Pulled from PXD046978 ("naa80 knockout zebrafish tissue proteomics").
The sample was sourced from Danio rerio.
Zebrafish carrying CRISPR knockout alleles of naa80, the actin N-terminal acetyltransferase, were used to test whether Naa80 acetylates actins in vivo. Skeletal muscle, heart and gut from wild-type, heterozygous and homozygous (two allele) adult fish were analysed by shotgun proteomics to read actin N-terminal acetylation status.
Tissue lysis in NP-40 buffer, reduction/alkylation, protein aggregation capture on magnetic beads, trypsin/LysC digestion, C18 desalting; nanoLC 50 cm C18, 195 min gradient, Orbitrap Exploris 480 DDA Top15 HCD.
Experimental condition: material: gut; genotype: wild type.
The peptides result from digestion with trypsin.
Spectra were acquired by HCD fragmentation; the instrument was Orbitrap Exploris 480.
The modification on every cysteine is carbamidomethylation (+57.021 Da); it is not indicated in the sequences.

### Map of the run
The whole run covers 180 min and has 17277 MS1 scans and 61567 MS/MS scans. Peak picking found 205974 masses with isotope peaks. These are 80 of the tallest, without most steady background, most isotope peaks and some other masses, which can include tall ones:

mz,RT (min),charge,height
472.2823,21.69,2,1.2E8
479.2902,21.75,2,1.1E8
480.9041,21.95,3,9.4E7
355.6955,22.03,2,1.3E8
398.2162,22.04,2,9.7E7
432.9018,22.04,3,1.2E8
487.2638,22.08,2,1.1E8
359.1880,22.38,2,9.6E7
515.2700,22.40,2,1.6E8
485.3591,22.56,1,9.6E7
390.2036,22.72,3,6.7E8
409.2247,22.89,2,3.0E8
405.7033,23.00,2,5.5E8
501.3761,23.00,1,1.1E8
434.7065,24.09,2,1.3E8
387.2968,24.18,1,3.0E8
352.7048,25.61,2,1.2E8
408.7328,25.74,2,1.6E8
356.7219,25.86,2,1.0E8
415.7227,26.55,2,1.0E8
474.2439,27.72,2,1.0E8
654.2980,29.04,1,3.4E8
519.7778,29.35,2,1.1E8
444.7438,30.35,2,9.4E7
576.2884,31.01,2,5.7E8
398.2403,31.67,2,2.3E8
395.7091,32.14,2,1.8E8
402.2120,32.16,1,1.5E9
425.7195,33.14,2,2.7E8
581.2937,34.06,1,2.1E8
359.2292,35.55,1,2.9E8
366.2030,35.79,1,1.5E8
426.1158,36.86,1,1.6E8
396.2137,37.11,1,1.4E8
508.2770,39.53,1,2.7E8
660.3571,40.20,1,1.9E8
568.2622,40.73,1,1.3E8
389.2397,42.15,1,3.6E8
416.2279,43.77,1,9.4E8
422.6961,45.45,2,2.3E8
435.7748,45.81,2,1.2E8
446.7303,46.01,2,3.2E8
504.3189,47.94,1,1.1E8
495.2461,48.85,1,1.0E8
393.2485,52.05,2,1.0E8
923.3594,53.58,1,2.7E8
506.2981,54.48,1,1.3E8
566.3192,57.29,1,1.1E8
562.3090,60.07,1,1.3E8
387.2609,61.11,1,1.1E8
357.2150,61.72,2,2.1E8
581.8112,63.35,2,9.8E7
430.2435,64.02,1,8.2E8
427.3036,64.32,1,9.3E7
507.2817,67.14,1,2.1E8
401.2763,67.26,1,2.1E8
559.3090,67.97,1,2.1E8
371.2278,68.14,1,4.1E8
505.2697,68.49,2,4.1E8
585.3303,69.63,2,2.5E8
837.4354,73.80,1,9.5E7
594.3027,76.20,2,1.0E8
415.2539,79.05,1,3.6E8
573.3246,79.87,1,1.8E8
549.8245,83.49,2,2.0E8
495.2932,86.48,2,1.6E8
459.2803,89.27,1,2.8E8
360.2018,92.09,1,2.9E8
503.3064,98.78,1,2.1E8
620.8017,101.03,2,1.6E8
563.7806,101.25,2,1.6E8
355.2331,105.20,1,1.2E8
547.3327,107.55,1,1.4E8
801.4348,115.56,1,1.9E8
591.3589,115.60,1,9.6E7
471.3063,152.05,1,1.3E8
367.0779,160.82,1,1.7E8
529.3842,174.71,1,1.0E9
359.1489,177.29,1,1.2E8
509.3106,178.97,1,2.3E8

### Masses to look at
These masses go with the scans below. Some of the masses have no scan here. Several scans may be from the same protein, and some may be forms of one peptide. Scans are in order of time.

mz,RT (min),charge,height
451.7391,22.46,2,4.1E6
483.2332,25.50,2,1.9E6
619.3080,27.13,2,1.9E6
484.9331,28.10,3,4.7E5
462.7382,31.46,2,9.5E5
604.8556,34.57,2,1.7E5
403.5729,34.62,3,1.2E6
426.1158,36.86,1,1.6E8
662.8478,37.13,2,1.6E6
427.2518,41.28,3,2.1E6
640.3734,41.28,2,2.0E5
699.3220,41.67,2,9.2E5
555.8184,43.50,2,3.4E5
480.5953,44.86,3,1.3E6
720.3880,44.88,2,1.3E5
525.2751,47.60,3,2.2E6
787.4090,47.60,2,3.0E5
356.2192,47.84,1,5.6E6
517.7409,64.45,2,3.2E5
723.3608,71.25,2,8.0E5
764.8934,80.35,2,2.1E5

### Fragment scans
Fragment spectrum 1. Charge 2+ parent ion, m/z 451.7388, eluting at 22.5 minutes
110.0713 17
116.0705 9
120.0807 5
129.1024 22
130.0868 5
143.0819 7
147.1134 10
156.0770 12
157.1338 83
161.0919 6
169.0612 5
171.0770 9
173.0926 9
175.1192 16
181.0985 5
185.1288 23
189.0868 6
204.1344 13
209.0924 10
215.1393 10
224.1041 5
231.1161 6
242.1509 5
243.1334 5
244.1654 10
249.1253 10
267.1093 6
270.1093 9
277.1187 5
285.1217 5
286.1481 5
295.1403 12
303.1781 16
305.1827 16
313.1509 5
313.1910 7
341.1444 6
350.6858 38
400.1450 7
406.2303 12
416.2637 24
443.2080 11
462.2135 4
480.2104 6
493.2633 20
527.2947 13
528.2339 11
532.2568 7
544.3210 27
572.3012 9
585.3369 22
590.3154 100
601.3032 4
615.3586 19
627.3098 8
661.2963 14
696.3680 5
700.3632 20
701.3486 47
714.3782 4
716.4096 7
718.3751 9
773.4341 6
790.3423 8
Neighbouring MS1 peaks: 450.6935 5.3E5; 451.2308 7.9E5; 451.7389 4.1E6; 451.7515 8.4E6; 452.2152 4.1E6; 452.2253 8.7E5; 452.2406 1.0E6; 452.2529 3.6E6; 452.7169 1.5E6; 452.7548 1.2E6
Proposed peptide: EGTAQIQR, very high, 99%
Ions assigned:
  169.0612 b2-18
  175.1192 y1
  270.1093 b3-18
  286.1481 y2-17
  303.1781 y2
  341.1444 b4-18
  416.2637 y3
  527.2947 y4-17
  544.3210 y4
  615.3586 y5
  716.4096 y6
  773.4341 y7

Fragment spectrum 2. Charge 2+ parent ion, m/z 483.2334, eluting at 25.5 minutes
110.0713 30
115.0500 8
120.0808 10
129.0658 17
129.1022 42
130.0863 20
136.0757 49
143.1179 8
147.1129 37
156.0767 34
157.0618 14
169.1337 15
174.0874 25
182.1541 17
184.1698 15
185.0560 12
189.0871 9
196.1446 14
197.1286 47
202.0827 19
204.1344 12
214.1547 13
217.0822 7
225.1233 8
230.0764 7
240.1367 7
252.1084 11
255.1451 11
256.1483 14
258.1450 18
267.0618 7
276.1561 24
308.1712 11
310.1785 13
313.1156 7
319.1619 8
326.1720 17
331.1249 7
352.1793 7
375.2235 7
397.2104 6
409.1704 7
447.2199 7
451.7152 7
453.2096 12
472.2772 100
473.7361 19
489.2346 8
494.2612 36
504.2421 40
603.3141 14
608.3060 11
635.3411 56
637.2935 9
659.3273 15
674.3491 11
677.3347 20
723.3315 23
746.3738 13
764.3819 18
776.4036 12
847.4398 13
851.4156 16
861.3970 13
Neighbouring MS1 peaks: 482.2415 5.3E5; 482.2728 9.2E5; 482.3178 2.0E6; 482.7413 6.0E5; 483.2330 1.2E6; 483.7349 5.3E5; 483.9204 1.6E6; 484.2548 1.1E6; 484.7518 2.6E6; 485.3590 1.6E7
Proposed peptide: NSEYPVEK, very high, 99%
Ions assigned:
  129.1022 y1-18
  130.0863 y1-17
  136.0757 immonium Y
  147.1129 y1
  174.0874 a2
  185.0560 b2-17
  202.0827 b2
  258.1450 y2-18
  276.1561 y2
  313.1156 b3-18
  326.1720 internal PVE
  331.1249 b3
  375.2235 y3
  472.2772 y4
  489.2346 internal EYPV
  635.3411 y5
  746.3738 y6-18
  764.3819 y6
  851.4156 y7

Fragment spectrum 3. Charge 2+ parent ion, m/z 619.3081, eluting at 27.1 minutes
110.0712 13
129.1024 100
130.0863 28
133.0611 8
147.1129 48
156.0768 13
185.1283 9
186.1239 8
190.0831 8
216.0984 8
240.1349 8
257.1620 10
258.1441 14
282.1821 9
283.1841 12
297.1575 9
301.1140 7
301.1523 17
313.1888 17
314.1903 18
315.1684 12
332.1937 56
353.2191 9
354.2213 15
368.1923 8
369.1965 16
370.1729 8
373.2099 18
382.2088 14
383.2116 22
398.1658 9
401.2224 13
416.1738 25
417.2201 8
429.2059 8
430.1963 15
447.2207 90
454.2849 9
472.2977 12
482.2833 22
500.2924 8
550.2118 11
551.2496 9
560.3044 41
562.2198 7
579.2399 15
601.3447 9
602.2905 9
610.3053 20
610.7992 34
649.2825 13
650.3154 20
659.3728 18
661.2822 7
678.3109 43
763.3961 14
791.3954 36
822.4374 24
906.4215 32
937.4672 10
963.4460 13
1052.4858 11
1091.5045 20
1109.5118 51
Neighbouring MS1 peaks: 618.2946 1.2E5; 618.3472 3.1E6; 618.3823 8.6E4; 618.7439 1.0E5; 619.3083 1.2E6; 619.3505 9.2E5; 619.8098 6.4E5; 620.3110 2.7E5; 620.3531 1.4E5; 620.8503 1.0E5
Proposed peptide: KGDDYVIN[+0.9840]GQK, very high, 99%
Ions assigned:
  129.1024 y1-18
  130.0863 y1-17
  147.1129 y1
  186.1239 b2
  257.1620 y2-18
  258.1441 y2-17
  301.1140 internal N[+0.9840]GQ
  301.1523 b3
  315.1684 y3-17
  332.1937 y3
  398.1658 b4-18
  416.1738 b4
  430.1963 y4-17
  447.2207 y4
  551.2496 a5
  560.3044 y5
  562.2198 b5-17
  579.2399 b5
  610.3053 prec-18^2+
  610.7992 prec-17^2+
  650.3154 a6
  659.3728 y6
  661.2822 b6-17
  678.3109 b6
  763.3961 a7
  791.3954 b7
  822.4374 y7
  906.4215 b8
  937.4672 y8
  963.4460 b9
  1052.4858 y9
  1091.5045 b10
  1109.5118 y10

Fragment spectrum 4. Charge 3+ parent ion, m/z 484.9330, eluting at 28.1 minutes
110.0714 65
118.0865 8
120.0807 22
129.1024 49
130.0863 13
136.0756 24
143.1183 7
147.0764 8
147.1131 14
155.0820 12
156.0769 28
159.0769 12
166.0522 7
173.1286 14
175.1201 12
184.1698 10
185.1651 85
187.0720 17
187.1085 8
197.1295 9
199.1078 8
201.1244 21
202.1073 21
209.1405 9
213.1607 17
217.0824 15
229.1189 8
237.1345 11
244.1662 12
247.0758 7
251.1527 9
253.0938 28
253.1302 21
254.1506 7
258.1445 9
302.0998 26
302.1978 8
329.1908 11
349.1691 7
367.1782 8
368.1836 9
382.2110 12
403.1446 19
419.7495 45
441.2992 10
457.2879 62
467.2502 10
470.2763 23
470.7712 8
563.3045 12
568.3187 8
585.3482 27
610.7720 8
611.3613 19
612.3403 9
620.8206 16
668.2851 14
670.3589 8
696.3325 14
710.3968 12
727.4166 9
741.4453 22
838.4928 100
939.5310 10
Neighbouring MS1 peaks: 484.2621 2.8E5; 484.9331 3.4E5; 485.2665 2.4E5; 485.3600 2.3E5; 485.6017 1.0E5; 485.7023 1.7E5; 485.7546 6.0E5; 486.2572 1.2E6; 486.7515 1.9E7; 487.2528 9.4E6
Proposed peptide: IVDADTPGVQPGRK, very high, 99%
Ions assigned:
  129.1024 y1-18
  130.0863 y1-17
  147.1131 y1
  185.1651 a2
  213.1607 b2
  254.1506 internal PGV
  302.0998 internal DAD
  382.2110 internal PGVQ
  403.1446 internal DADT
  419.7495 y8^2+
  457.2879 y4
  470.2763 y9^2+
  563.3045 y11^2+
  568.3187 y5-17
  585.3482 y5
  620.8206 y12^2+
  670.3589 y13^2+
  741.4453 y7
  838.4928 y8
  939.5310 y9

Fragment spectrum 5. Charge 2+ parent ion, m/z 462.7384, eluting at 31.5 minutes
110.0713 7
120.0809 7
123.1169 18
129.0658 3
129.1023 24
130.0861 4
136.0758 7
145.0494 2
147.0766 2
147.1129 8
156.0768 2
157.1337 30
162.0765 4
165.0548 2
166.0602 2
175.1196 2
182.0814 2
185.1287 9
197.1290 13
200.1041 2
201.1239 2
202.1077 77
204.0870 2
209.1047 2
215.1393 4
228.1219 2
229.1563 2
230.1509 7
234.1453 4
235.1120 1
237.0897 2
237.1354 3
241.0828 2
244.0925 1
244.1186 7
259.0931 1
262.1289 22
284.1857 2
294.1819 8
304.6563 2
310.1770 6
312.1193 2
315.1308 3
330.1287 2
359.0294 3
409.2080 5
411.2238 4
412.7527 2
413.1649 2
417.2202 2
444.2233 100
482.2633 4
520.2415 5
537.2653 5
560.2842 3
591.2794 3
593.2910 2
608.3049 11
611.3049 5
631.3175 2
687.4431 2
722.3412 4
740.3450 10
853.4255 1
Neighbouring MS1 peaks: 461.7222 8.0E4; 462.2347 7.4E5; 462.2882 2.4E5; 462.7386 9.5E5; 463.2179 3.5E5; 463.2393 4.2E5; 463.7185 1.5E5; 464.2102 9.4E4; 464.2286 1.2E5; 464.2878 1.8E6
Proposed peptide: ALEEATKY, very high, 98%
Ions assigned:
  136.0758 immonium Y
  157.1337 a2
  182.0814 y1
  185.1287 b2
  310.1770 y2
  411.2238 y3
  482.2633 y4
  593.2910 y5-18
  611.3049 y5
  722.3412 y6-18
  740.3450 y6
  853.4255 y7

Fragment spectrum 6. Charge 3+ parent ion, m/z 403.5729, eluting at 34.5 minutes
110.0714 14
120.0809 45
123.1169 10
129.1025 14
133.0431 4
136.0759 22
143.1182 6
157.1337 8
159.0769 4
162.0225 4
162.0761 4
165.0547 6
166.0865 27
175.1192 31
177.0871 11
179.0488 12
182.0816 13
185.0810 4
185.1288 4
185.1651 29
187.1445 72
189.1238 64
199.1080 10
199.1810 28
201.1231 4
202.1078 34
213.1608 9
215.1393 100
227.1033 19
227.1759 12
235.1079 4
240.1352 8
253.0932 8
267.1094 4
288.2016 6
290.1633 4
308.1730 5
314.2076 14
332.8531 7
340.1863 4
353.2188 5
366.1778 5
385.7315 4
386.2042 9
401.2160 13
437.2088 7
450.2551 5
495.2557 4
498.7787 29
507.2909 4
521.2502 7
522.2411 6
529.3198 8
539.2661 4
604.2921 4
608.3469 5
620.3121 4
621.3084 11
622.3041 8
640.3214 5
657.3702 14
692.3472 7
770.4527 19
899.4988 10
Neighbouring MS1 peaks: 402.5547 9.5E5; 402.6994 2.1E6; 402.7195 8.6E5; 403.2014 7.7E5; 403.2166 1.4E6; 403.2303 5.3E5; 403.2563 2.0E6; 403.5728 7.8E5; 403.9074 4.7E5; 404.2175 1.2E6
Proposed peptide: VLPEIQKPER, very high, 99%
Ions assigned:
  175.1192 y1
  185.1651 a2
  213.1608 b2
  332.8531 y8^3+
  385.7315 y6^2+
  401.2160 y3
  450.2551 y7^2+
  498.7787 y8^2+
  657.3702 y5
  770.4527 y6
  899.4988 y7

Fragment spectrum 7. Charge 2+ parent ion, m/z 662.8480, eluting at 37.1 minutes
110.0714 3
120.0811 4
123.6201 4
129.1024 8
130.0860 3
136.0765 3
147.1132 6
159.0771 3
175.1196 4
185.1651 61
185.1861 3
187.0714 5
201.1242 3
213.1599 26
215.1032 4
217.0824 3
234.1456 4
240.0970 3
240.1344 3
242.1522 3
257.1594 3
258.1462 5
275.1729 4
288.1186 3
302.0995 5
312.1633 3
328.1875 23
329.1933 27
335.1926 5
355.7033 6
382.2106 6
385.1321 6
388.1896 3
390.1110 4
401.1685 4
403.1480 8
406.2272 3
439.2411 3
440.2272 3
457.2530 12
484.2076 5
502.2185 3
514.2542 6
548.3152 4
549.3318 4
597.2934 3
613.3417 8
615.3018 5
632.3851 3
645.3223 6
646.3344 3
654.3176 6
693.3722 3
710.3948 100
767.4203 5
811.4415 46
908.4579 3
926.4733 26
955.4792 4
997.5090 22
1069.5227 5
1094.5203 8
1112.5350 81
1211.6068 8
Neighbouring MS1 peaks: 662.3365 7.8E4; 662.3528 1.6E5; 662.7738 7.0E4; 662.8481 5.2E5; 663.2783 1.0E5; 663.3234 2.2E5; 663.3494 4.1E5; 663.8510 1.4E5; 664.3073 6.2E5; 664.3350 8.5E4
Against scan 4, the neutral mass is about 128.10 Da lighter. Shared peaks include that scan's b2. Moved by the same mass, divided by the ion's charge: scan 4's y4 to 329.1933 (y3 here), y5 to 457.2530 (y4 here), y7 to 613.3417 (y6 here), y8 to 710.3948 (y7 here), y8^2+ to 355.7033 (y7^2+ here).
Proposed peptide: IVDADTPGVQPGR, very high, 99%
Ions assigned:
  159.0771 internal DA-28
  175.1196 y1
  185.1651 a2
  187.0714 internal DA
  213.1599 b2
  215.1032 internal VD
  217.0824 internal DT
  288.1186 internal ADT
  302.0995 internal DAD
  312.1633 y3-17
  328.1875 b3
  329.1933 y3
  355.7033 y7^2+
  382.2106 internal PGVQ
  401.1685 internal VDAD
  403.1480 internal DADT
  406.2272 y8^2+
  439.2411 y4-18
  440.2272 y4-17
  457.2530 y4
  514.2542 b5
  597.2934 b6-18
  613.3417 y6
  615.3018 b6
  693.3722 y7-17
  710.3948 y7
  811.4415 y8
  908.4579 y9-18
  926.4733 y9
  997.5090 y10
  1094.5203 y11-18
  1112.5350 y11
  1211.6068 y12

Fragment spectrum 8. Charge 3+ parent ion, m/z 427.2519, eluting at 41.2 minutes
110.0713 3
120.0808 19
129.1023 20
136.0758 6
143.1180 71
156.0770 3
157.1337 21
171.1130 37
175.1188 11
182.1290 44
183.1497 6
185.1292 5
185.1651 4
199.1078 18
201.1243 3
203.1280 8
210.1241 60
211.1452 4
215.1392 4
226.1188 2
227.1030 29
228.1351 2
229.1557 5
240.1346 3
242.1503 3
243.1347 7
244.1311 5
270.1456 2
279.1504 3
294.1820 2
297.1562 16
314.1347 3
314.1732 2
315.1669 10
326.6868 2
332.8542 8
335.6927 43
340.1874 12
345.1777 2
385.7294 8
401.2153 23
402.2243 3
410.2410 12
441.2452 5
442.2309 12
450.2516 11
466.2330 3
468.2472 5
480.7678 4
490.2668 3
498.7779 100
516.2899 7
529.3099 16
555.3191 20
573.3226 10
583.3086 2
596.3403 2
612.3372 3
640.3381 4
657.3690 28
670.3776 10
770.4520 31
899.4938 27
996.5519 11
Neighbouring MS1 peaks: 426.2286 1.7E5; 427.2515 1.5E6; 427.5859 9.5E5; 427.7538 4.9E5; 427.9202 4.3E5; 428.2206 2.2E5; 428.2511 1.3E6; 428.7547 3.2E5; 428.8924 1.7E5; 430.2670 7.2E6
Against scan 6, this peptide measures about 71.04 Da heavier. Shared peaks include scan 6's y3, y5, y6, y6^2+, y7, y7^2+, y8^2+ and y8^3+.
Proposed peptide: AVLPEIQKPER, very high, 99%
Ions assigned:
  143.1180 a2
  171.1130 b2
  175.1188 y1
  183.1497 internal LP-28
  199.1078 internal PE-28
  211.1452 internal LP
  215.1392 internal EI-28
  227.1030 internal PE
  242.1503 internal IQ
  243.1347 internal EI
  332.8542 y8^3+
  340.1874 internal LPE
  385.7294 y6^2+
  401.2153 y3
  441.2452 y7-18^2+
  450.2516 y7^2+
  468.2472 internal PEIQ
  490.2668 y8-17^2+
  498.7779 y8^2+
  529.3099 y4
  555.3191 y9^2+
  596.3403 y10-17^2+
  640.3381 y5-17
  657.3690 y5
  770.4520 y6
  899.4938 y7
  996.5519 y8

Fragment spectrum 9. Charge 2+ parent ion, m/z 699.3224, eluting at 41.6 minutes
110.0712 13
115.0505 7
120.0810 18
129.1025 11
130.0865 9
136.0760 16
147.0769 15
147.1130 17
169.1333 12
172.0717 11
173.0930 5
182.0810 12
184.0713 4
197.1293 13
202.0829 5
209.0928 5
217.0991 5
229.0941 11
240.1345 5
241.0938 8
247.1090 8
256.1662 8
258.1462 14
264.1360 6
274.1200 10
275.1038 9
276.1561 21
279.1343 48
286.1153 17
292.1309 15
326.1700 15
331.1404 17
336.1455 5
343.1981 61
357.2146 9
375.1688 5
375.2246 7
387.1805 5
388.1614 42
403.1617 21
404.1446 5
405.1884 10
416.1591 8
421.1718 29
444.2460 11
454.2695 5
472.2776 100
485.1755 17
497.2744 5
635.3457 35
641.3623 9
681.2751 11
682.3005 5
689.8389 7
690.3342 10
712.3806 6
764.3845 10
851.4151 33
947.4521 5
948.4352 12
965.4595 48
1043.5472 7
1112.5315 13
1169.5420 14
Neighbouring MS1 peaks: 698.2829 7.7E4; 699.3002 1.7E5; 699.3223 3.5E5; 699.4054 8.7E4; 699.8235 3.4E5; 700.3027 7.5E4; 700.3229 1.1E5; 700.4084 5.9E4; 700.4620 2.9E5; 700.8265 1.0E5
Against scan 2, this peptide measures about 432.18 Da heavier. The peaks in common include that scan's y1, y2, y3, y4, y5, y6 and y7.
Proposed peptide: GGNGFNSEYPVEK, very high, 99%
Ions assigned:
  115.0505 b2
  120.0810 immonium F
  129.1025 y1-18
  130.0865 y1-17
  136.0760 immonium Y
  147.1130 y1
  169.1333 internal PV-28
  172.0717 internal GN
  184.0713 internal NS-18
  197.1293 internal PV
  202.0829 internal NS
  229.0941 b3
  258.1462 y2-18
  276.1561 y2
  286.1153 b4
  326.1700 internal PVE
  357.2146 y3-18
  375.2246 y3
  416.1591 b5-17
  454.2695 y4-18
  472.2776 y4
  635.3457 y5
  764.3845 y6
  851.4151 y7
  947.4521 y8-18
  948.4352 y8-17
  965.4595 y8
  1112.5315 y9
  1169.5420 y10

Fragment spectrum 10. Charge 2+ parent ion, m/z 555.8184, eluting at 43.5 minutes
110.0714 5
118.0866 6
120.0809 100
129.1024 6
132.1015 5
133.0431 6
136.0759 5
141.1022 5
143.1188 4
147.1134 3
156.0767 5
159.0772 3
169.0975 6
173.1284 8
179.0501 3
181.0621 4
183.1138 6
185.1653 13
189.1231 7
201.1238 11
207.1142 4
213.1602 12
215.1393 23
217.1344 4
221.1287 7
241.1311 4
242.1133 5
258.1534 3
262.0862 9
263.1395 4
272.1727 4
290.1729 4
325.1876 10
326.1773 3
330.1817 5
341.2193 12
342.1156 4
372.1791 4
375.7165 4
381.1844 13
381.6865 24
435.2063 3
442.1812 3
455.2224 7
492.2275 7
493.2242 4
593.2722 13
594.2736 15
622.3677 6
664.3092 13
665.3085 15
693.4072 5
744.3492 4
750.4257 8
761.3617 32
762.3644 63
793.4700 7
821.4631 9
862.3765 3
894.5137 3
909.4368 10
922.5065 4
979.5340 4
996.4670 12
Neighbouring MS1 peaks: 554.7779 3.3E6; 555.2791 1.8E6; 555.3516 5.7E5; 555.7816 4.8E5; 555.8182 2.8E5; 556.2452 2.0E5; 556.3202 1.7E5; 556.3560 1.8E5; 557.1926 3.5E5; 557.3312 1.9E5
Proposed peptide: TRPPVAAGATGL, high, 90%
Ions assigned:
  132.1015 y1
  189.1231 y2
  241.1311 b2-17
  258.1534 b2
  290.1729 y3
  375.7165 b8^2+
  622.3677 b6
  693.4072 b7
  750.4257 b8
  793.4700 a9
  821.4631 b9
  894.5137 a10
  922.5065 b10
  979.5340 b11

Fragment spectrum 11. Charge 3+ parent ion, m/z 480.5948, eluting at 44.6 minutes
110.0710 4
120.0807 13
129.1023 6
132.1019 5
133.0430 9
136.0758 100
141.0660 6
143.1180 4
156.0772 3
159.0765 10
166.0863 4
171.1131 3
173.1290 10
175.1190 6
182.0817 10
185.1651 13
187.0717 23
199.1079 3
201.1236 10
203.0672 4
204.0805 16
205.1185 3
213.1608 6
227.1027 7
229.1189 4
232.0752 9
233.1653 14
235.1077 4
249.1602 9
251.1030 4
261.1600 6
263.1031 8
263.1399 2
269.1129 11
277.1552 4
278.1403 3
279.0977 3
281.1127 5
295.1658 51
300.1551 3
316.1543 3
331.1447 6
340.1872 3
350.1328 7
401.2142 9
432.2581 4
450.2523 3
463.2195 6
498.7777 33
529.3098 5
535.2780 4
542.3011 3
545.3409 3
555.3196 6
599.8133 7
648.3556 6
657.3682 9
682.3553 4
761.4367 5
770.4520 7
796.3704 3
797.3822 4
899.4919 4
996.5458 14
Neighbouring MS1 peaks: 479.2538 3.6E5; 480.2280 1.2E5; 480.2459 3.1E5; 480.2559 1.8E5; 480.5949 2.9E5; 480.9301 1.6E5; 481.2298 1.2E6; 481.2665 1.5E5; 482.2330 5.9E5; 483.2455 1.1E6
Compared with scan 8, the neutral mass is about 160.03 Da heavier. Recurring here: that scan's y4, y5, y6, y7, y7^2+, y8, y8^2+ and y9^2+. Shifted by that mass: scan 8's b2 to 331.1447 (b3 here).
Proposed peptide: CAVLPEIQKPER, very high, 99%
Ions assigned:
  133.0430 a1
  175.1190 y1
  204.0805 a2
  232.0752 b2
  331.1447 b3
  340.1872 internal LPE
  401.2142 y3
  450.2523 y7^2+
  498.7777 y8^2+
  529.3098 y4
  555.3196 y9^2+
  657.3682 y5
  770.4520 y6
  899.4919 y7
  996.5458 y8

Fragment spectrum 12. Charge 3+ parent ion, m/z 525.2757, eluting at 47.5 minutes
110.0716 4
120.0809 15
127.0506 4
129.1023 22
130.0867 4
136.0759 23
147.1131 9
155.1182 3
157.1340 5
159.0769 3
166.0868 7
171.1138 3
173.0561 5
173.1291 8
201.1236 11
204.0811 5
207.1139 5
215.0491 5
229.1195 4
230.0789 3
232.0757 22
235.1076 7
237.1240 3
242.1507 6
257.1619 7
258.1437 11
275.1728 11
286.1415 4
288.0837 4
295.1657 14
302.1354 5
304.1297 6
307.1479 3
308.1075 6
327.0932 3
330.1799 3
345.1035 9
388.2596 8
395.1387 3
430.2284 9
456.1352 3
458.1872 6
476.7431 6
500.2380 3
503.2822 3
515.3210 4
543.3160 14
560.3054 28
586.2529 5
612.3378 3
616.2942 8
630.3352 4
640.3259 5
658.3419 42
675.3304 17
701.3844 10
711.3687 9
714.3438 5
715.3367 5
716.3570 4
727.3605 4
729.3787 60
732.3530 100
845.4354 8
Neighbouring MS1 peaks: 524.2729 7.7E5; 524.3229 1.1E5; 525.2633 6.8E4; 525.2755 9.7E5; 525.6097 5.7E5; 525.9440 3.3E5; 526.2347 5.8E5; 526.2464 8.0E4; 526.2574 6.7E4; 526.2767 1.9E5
Proposed peptide: KTEAIDALGDGDLQK, very high, 99%
Ions assigned:
  129.1023 y1-18
  130.0867 y1-17
  147.1131 y1
  171.1138 internal LG
  173.0561 internal GD
  201.1236 internal ID-28
  229.1195 internal ID
  230.0789 internal GDG
  242.1507 internal LQ
  257.1619 y2-18
  258.1437 y2-17
  275.1728 y2
  286.1415 internal LGD
  288.0837 internal DGD
  302.1354 internal TEA
  345.1035 internal GDGD
  388.2596 y3
  430.2284 b4
  503.2822 y4
  515.3210 a5
  543.3160 b5
  560.3054 y5
  640.3259 b6-18
  658.3419 b6
  675.3304 y6
  701.3844 a7
  711.3687 b7-18
  729.3787 b7
  732.3530 y7
  845.4354 y8

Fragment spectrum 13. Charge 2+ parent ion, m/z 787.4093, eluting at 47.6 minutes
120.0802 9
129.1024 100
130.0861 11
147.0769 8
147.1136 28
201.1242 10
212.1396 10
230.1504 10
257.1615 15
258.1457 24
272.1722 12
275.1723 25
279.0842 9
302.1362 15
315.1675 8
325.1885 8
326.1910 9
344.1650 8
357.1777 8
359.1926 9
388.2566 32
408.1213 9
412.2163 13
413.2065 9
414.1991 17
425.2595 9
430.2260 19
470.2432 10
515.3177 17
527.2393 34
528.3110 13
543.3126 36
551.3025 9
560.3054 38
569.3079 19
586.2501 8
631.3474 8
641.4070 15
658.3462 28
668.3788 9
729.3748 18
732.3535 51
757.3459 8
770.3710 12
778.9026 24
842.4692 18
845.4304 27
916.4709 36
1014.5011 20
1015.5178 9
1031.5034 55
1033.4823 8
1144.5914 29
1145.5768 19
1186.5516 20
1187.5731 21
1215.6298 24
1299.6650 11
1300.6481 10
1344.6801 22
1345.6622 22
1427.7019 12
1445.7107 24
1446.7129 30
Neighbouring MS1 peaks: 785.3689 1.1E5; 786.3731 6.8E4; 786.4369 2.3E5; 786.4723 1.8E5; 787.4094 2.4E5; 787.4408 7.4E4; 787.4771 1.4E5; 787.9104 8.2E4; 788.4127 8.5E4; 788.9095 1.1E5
Same neutral mass as scan 12, in a different charge state and at about the same time. Shared peaks include that scan's b6, b7, y1, y2, y3, y5, y7 and y8.
Proposed peptide: KTEAIDALGDGDLQK, very high, 99%
Ions assigned:
  129.1024 y1-18
  130.0861 y1-17
  147.1136 y1
  212.1396 b2-18
  230.1504 b2
  257.1615 y2-18
  258.1457 y2-17
  275.1723 y2
  302.1362 internal TEA
  357.1777 internal DLQ
  359.1926 b3
  388.2566 y3
  412.2163 b4-18
  413.2065 b4-17
  414.1991 internal GDLQ
  430.2260 b4
  515.3177 a5
  543.3126 b5
  560.3054 y5
  658.3462 b6
  729.3748 b7
  732.3535 y7
  778.9026 prec-17^2+
  842.4692 b8
  845.4304 y8
  916.4709 y9
  1014.5011 b10
  1031.5034 y10
  1144.5914 y11
  1186.5516 b12
  1215.6298 y12
  1299.6650 b13
  1344.6801 y13
  1427.7019 b14
  1445.7107 y14
  1446.7129 y14 isotope

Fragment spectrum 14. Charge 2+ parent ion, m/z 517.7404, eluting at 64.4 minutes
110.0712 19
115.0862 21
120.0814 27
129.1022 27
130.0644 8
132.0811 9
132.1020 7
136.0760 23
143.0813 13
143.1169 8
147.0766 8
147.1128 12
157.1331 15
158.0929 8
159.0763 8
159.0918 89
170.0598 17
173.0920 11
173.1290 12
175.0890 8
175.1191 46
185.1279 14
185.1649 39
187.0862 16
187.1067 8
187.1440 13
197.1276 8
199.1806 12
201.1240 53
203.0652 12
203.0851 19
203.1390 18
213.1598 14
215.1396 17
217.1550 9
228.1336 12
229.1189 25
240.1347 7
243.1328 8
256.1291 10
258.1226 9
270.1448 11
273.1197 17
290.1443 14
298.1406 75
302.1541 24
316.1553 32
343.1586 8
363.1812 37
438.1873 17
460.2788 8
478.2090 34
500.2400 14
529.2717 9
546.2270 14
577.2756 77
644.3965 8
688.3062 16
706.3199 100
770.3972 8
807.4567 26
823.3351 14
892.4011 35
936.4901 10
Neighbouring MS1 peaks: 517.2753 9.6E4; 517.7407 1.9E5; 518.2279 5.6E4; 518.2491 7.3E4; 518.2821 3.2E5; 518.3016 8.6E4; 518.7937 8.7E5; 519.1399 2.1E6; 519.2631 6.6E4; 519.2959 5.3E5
Proposed peptide: AAWEVDMGR, very high, 99%
Ions assigned:
  115.0862 a2
  143.0813 b2
  158.0929 y1-17
  159.0918 immonium W
  175.1191 y1
  363.1812 y3
  438.1873 y7-17^2+
  478.2090 y4
  577.2756 y5
  688.3062 y6-18
  706.3199 y6
  892.4011 y7

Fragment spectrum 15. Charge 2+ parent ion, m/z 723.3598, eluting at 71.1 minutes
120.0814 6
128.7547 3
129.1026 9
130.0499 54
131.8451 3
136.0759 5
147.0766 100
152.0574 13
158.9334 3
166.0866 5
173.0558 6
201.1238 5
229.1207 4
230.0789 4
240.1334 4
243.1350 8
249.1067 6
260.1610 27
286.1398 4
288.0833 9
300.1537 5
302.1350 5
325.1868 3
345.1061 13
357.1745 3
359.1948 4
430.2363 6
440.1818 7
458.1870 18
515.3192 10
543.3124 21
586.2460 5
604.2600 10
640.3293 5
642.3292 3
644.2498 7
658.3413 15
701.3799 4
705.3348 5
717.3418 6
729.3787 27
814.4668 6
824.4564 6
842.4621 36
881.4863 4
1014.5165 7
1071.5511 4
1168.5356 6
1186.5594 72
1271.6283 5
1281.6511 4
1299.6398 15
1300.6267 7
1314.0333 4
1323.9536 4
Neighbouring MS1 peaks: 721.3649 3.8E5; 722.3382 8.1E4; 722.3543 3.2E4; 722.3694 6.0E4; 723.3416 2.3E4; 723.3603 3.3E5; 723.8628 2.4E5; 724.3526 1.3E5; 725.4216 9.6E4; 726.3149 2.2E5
Compared with scan 13, this peptide measures about 128.10 Da lighter. Recurring here: scan 13's b4, b5, b6, b7, b8, b10, b12 and b13. Moved by the same mass: scan 13's y2 to 147.0766 (y1 here), y3 to 260.1610 (y2 here), y7 to 604.2600 (y6 here), y8 to 717.3418 (y7 here).
Proposed peptide: KTEAIDALGDGDLQ, very high, 99%
Ions assigned:
  130.0499 y1-17
  147.0766 y1
  173.0558 internal GD
  201.1238 internal ID-28
  229.1207 internal ID
  230.0789 internal GDG
  243.1350 y2-17
  260.1610 y2
  286.1398 internal LGD
  288.0833 internal DGD
  300.1537 internal AID
  302.1350 internal TEA
  345.1061 internal GDGD
  357.1745 y3-18
  359.1948 b3
  430.2363 b4
  515.3192 a5
  543.3124 b5
  586.2460 y6-18
  604.2600 y6
  640.3293 b6-18
  658.3413 b6
  701.3799 a7
  717.3418 y7
  729.3787 b7
  814.4668 a8
  824.4564 b8-18
  842.4621 b8
  881.4863 b9-18
  1014.5165 b10
  1168.5356 b12-18
  1186.5594 b12
  1281.6511 b13-18
  1299.6398 b13

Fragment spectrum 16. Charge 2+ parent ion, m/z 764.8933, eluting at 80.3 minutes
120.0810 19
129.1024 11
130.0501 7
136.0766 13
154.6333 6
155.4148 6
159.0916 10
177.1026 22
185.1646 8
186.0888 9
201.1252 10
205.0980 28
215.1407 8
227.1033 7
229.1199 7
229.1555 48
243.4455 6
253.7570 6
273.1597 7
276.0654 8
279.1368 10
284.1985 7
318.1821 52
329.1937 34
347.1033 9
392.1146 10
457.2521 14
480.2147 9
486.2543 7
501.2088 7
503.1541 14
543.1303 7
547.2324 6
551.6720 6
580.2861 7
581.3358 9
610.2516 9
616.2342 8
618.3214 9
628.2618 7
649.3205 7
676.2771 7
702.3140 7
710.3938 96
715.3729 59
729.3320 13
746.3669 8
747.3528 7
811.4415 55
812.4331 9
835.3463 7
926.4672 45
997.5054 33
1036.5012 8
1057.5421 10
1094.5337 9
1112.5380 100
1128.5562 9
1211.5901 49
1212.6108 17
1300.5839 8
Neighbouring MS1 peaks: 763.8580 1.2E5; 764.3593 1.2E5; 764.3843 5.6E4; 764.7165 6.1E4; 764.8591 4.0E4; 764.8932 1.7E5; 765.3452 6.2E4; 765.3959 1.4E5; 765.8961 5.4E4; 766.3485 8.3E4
Against scan 7, the neutral mass is about 204.09 Da heavier. Recurring here: scan 7's y3, y4, y7, y8, y9, y10, y11 and y12.
Proposed peptide: GFIVDADTPGVQPGR, very high, 99%
Ions assigned:
  120.0810 immonium F
  177.1026 a2
  205.0980 b2
  318.1821 b3
  329.1937 y3
  457.2521 y4
  710.3938 y7
  811.4415 y8
  926.4672 y9
  997.5054 y10
  1094.5337 y11-18
  1112.5380 y11
  1211.5901 y12

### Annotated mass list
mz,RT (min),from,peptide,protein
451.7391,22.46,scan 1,EGTAQIQR,acadm
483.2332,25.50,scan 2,NSEYPVEK,acadm
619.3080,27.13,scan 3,KGDDYVIN[+0.9840]GQK,acadm
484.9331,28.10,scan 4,IVDADTPGVQPGRK,acadm
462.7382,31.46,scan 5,ALEEATKY,acadm
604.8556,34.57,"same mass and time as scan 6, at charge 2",VLPEIQKPER,sec61al2 (or a close relative)
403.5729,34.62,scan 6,VLPEIQKPER,sec61al2 (or a close relative)
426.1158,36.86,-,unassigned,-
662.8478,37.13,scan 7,IVDADTPGVQPGR,acadm
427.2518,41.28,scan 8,AVLPEIQKPER,sec61al2 (or a close relative)
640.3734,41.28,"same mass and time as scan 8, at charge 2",AVLPEIQKPER,sec61al2 (or a close relative)
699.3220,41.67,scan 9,GGNGFNSEYPVEK,acadm
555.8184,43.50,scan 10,TRPPVAAGATGL,acadm
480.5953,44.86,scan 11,CAVLPEIQKPER,sec61al2 (or a close relative)
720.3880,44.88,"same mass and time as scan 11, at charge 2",CAVLPEIQKPER,sec61al2 (or a close relative)
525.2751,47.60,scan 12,KTEAIDALGDGDLQK,st13
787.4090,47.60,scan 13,KTEAIDALGDGDLQK,st13
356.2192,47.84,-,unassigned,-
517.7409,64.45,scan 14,AAWEVDMGR,acadm
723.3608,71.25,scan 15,KTEAIDALGDGDLQ,st13
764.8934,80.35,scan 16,GFIVDADTPGVQPGR,acadm

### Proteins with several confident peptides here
- Scans 1, 2, 3, 4, 5, 7, 9, 10, 14 and 16: 10 peptides of Medium-chain specific acyl-CoA dehydrogenase, mitochondrial (acadm, A2CG95). These scans cover residues 184-194, 226-241, 285-296, 300-307, 345-353, 382-394 and 406-413 of its 426 residues.
- Scans 6, 8 and 11: 3 peptides of Protein transport protein Sec61 subunit alpha-like 2 (sec61al2, Q90YL4). These scans cover residues 13-24 of its 476 residues. Each could also come from a close relative.
- Scans 12, 13 and 15: 2 peptides of Hsc70-interacting protein (st13, Q6NX98). These scans cover residues 121-135 of its 362 residues.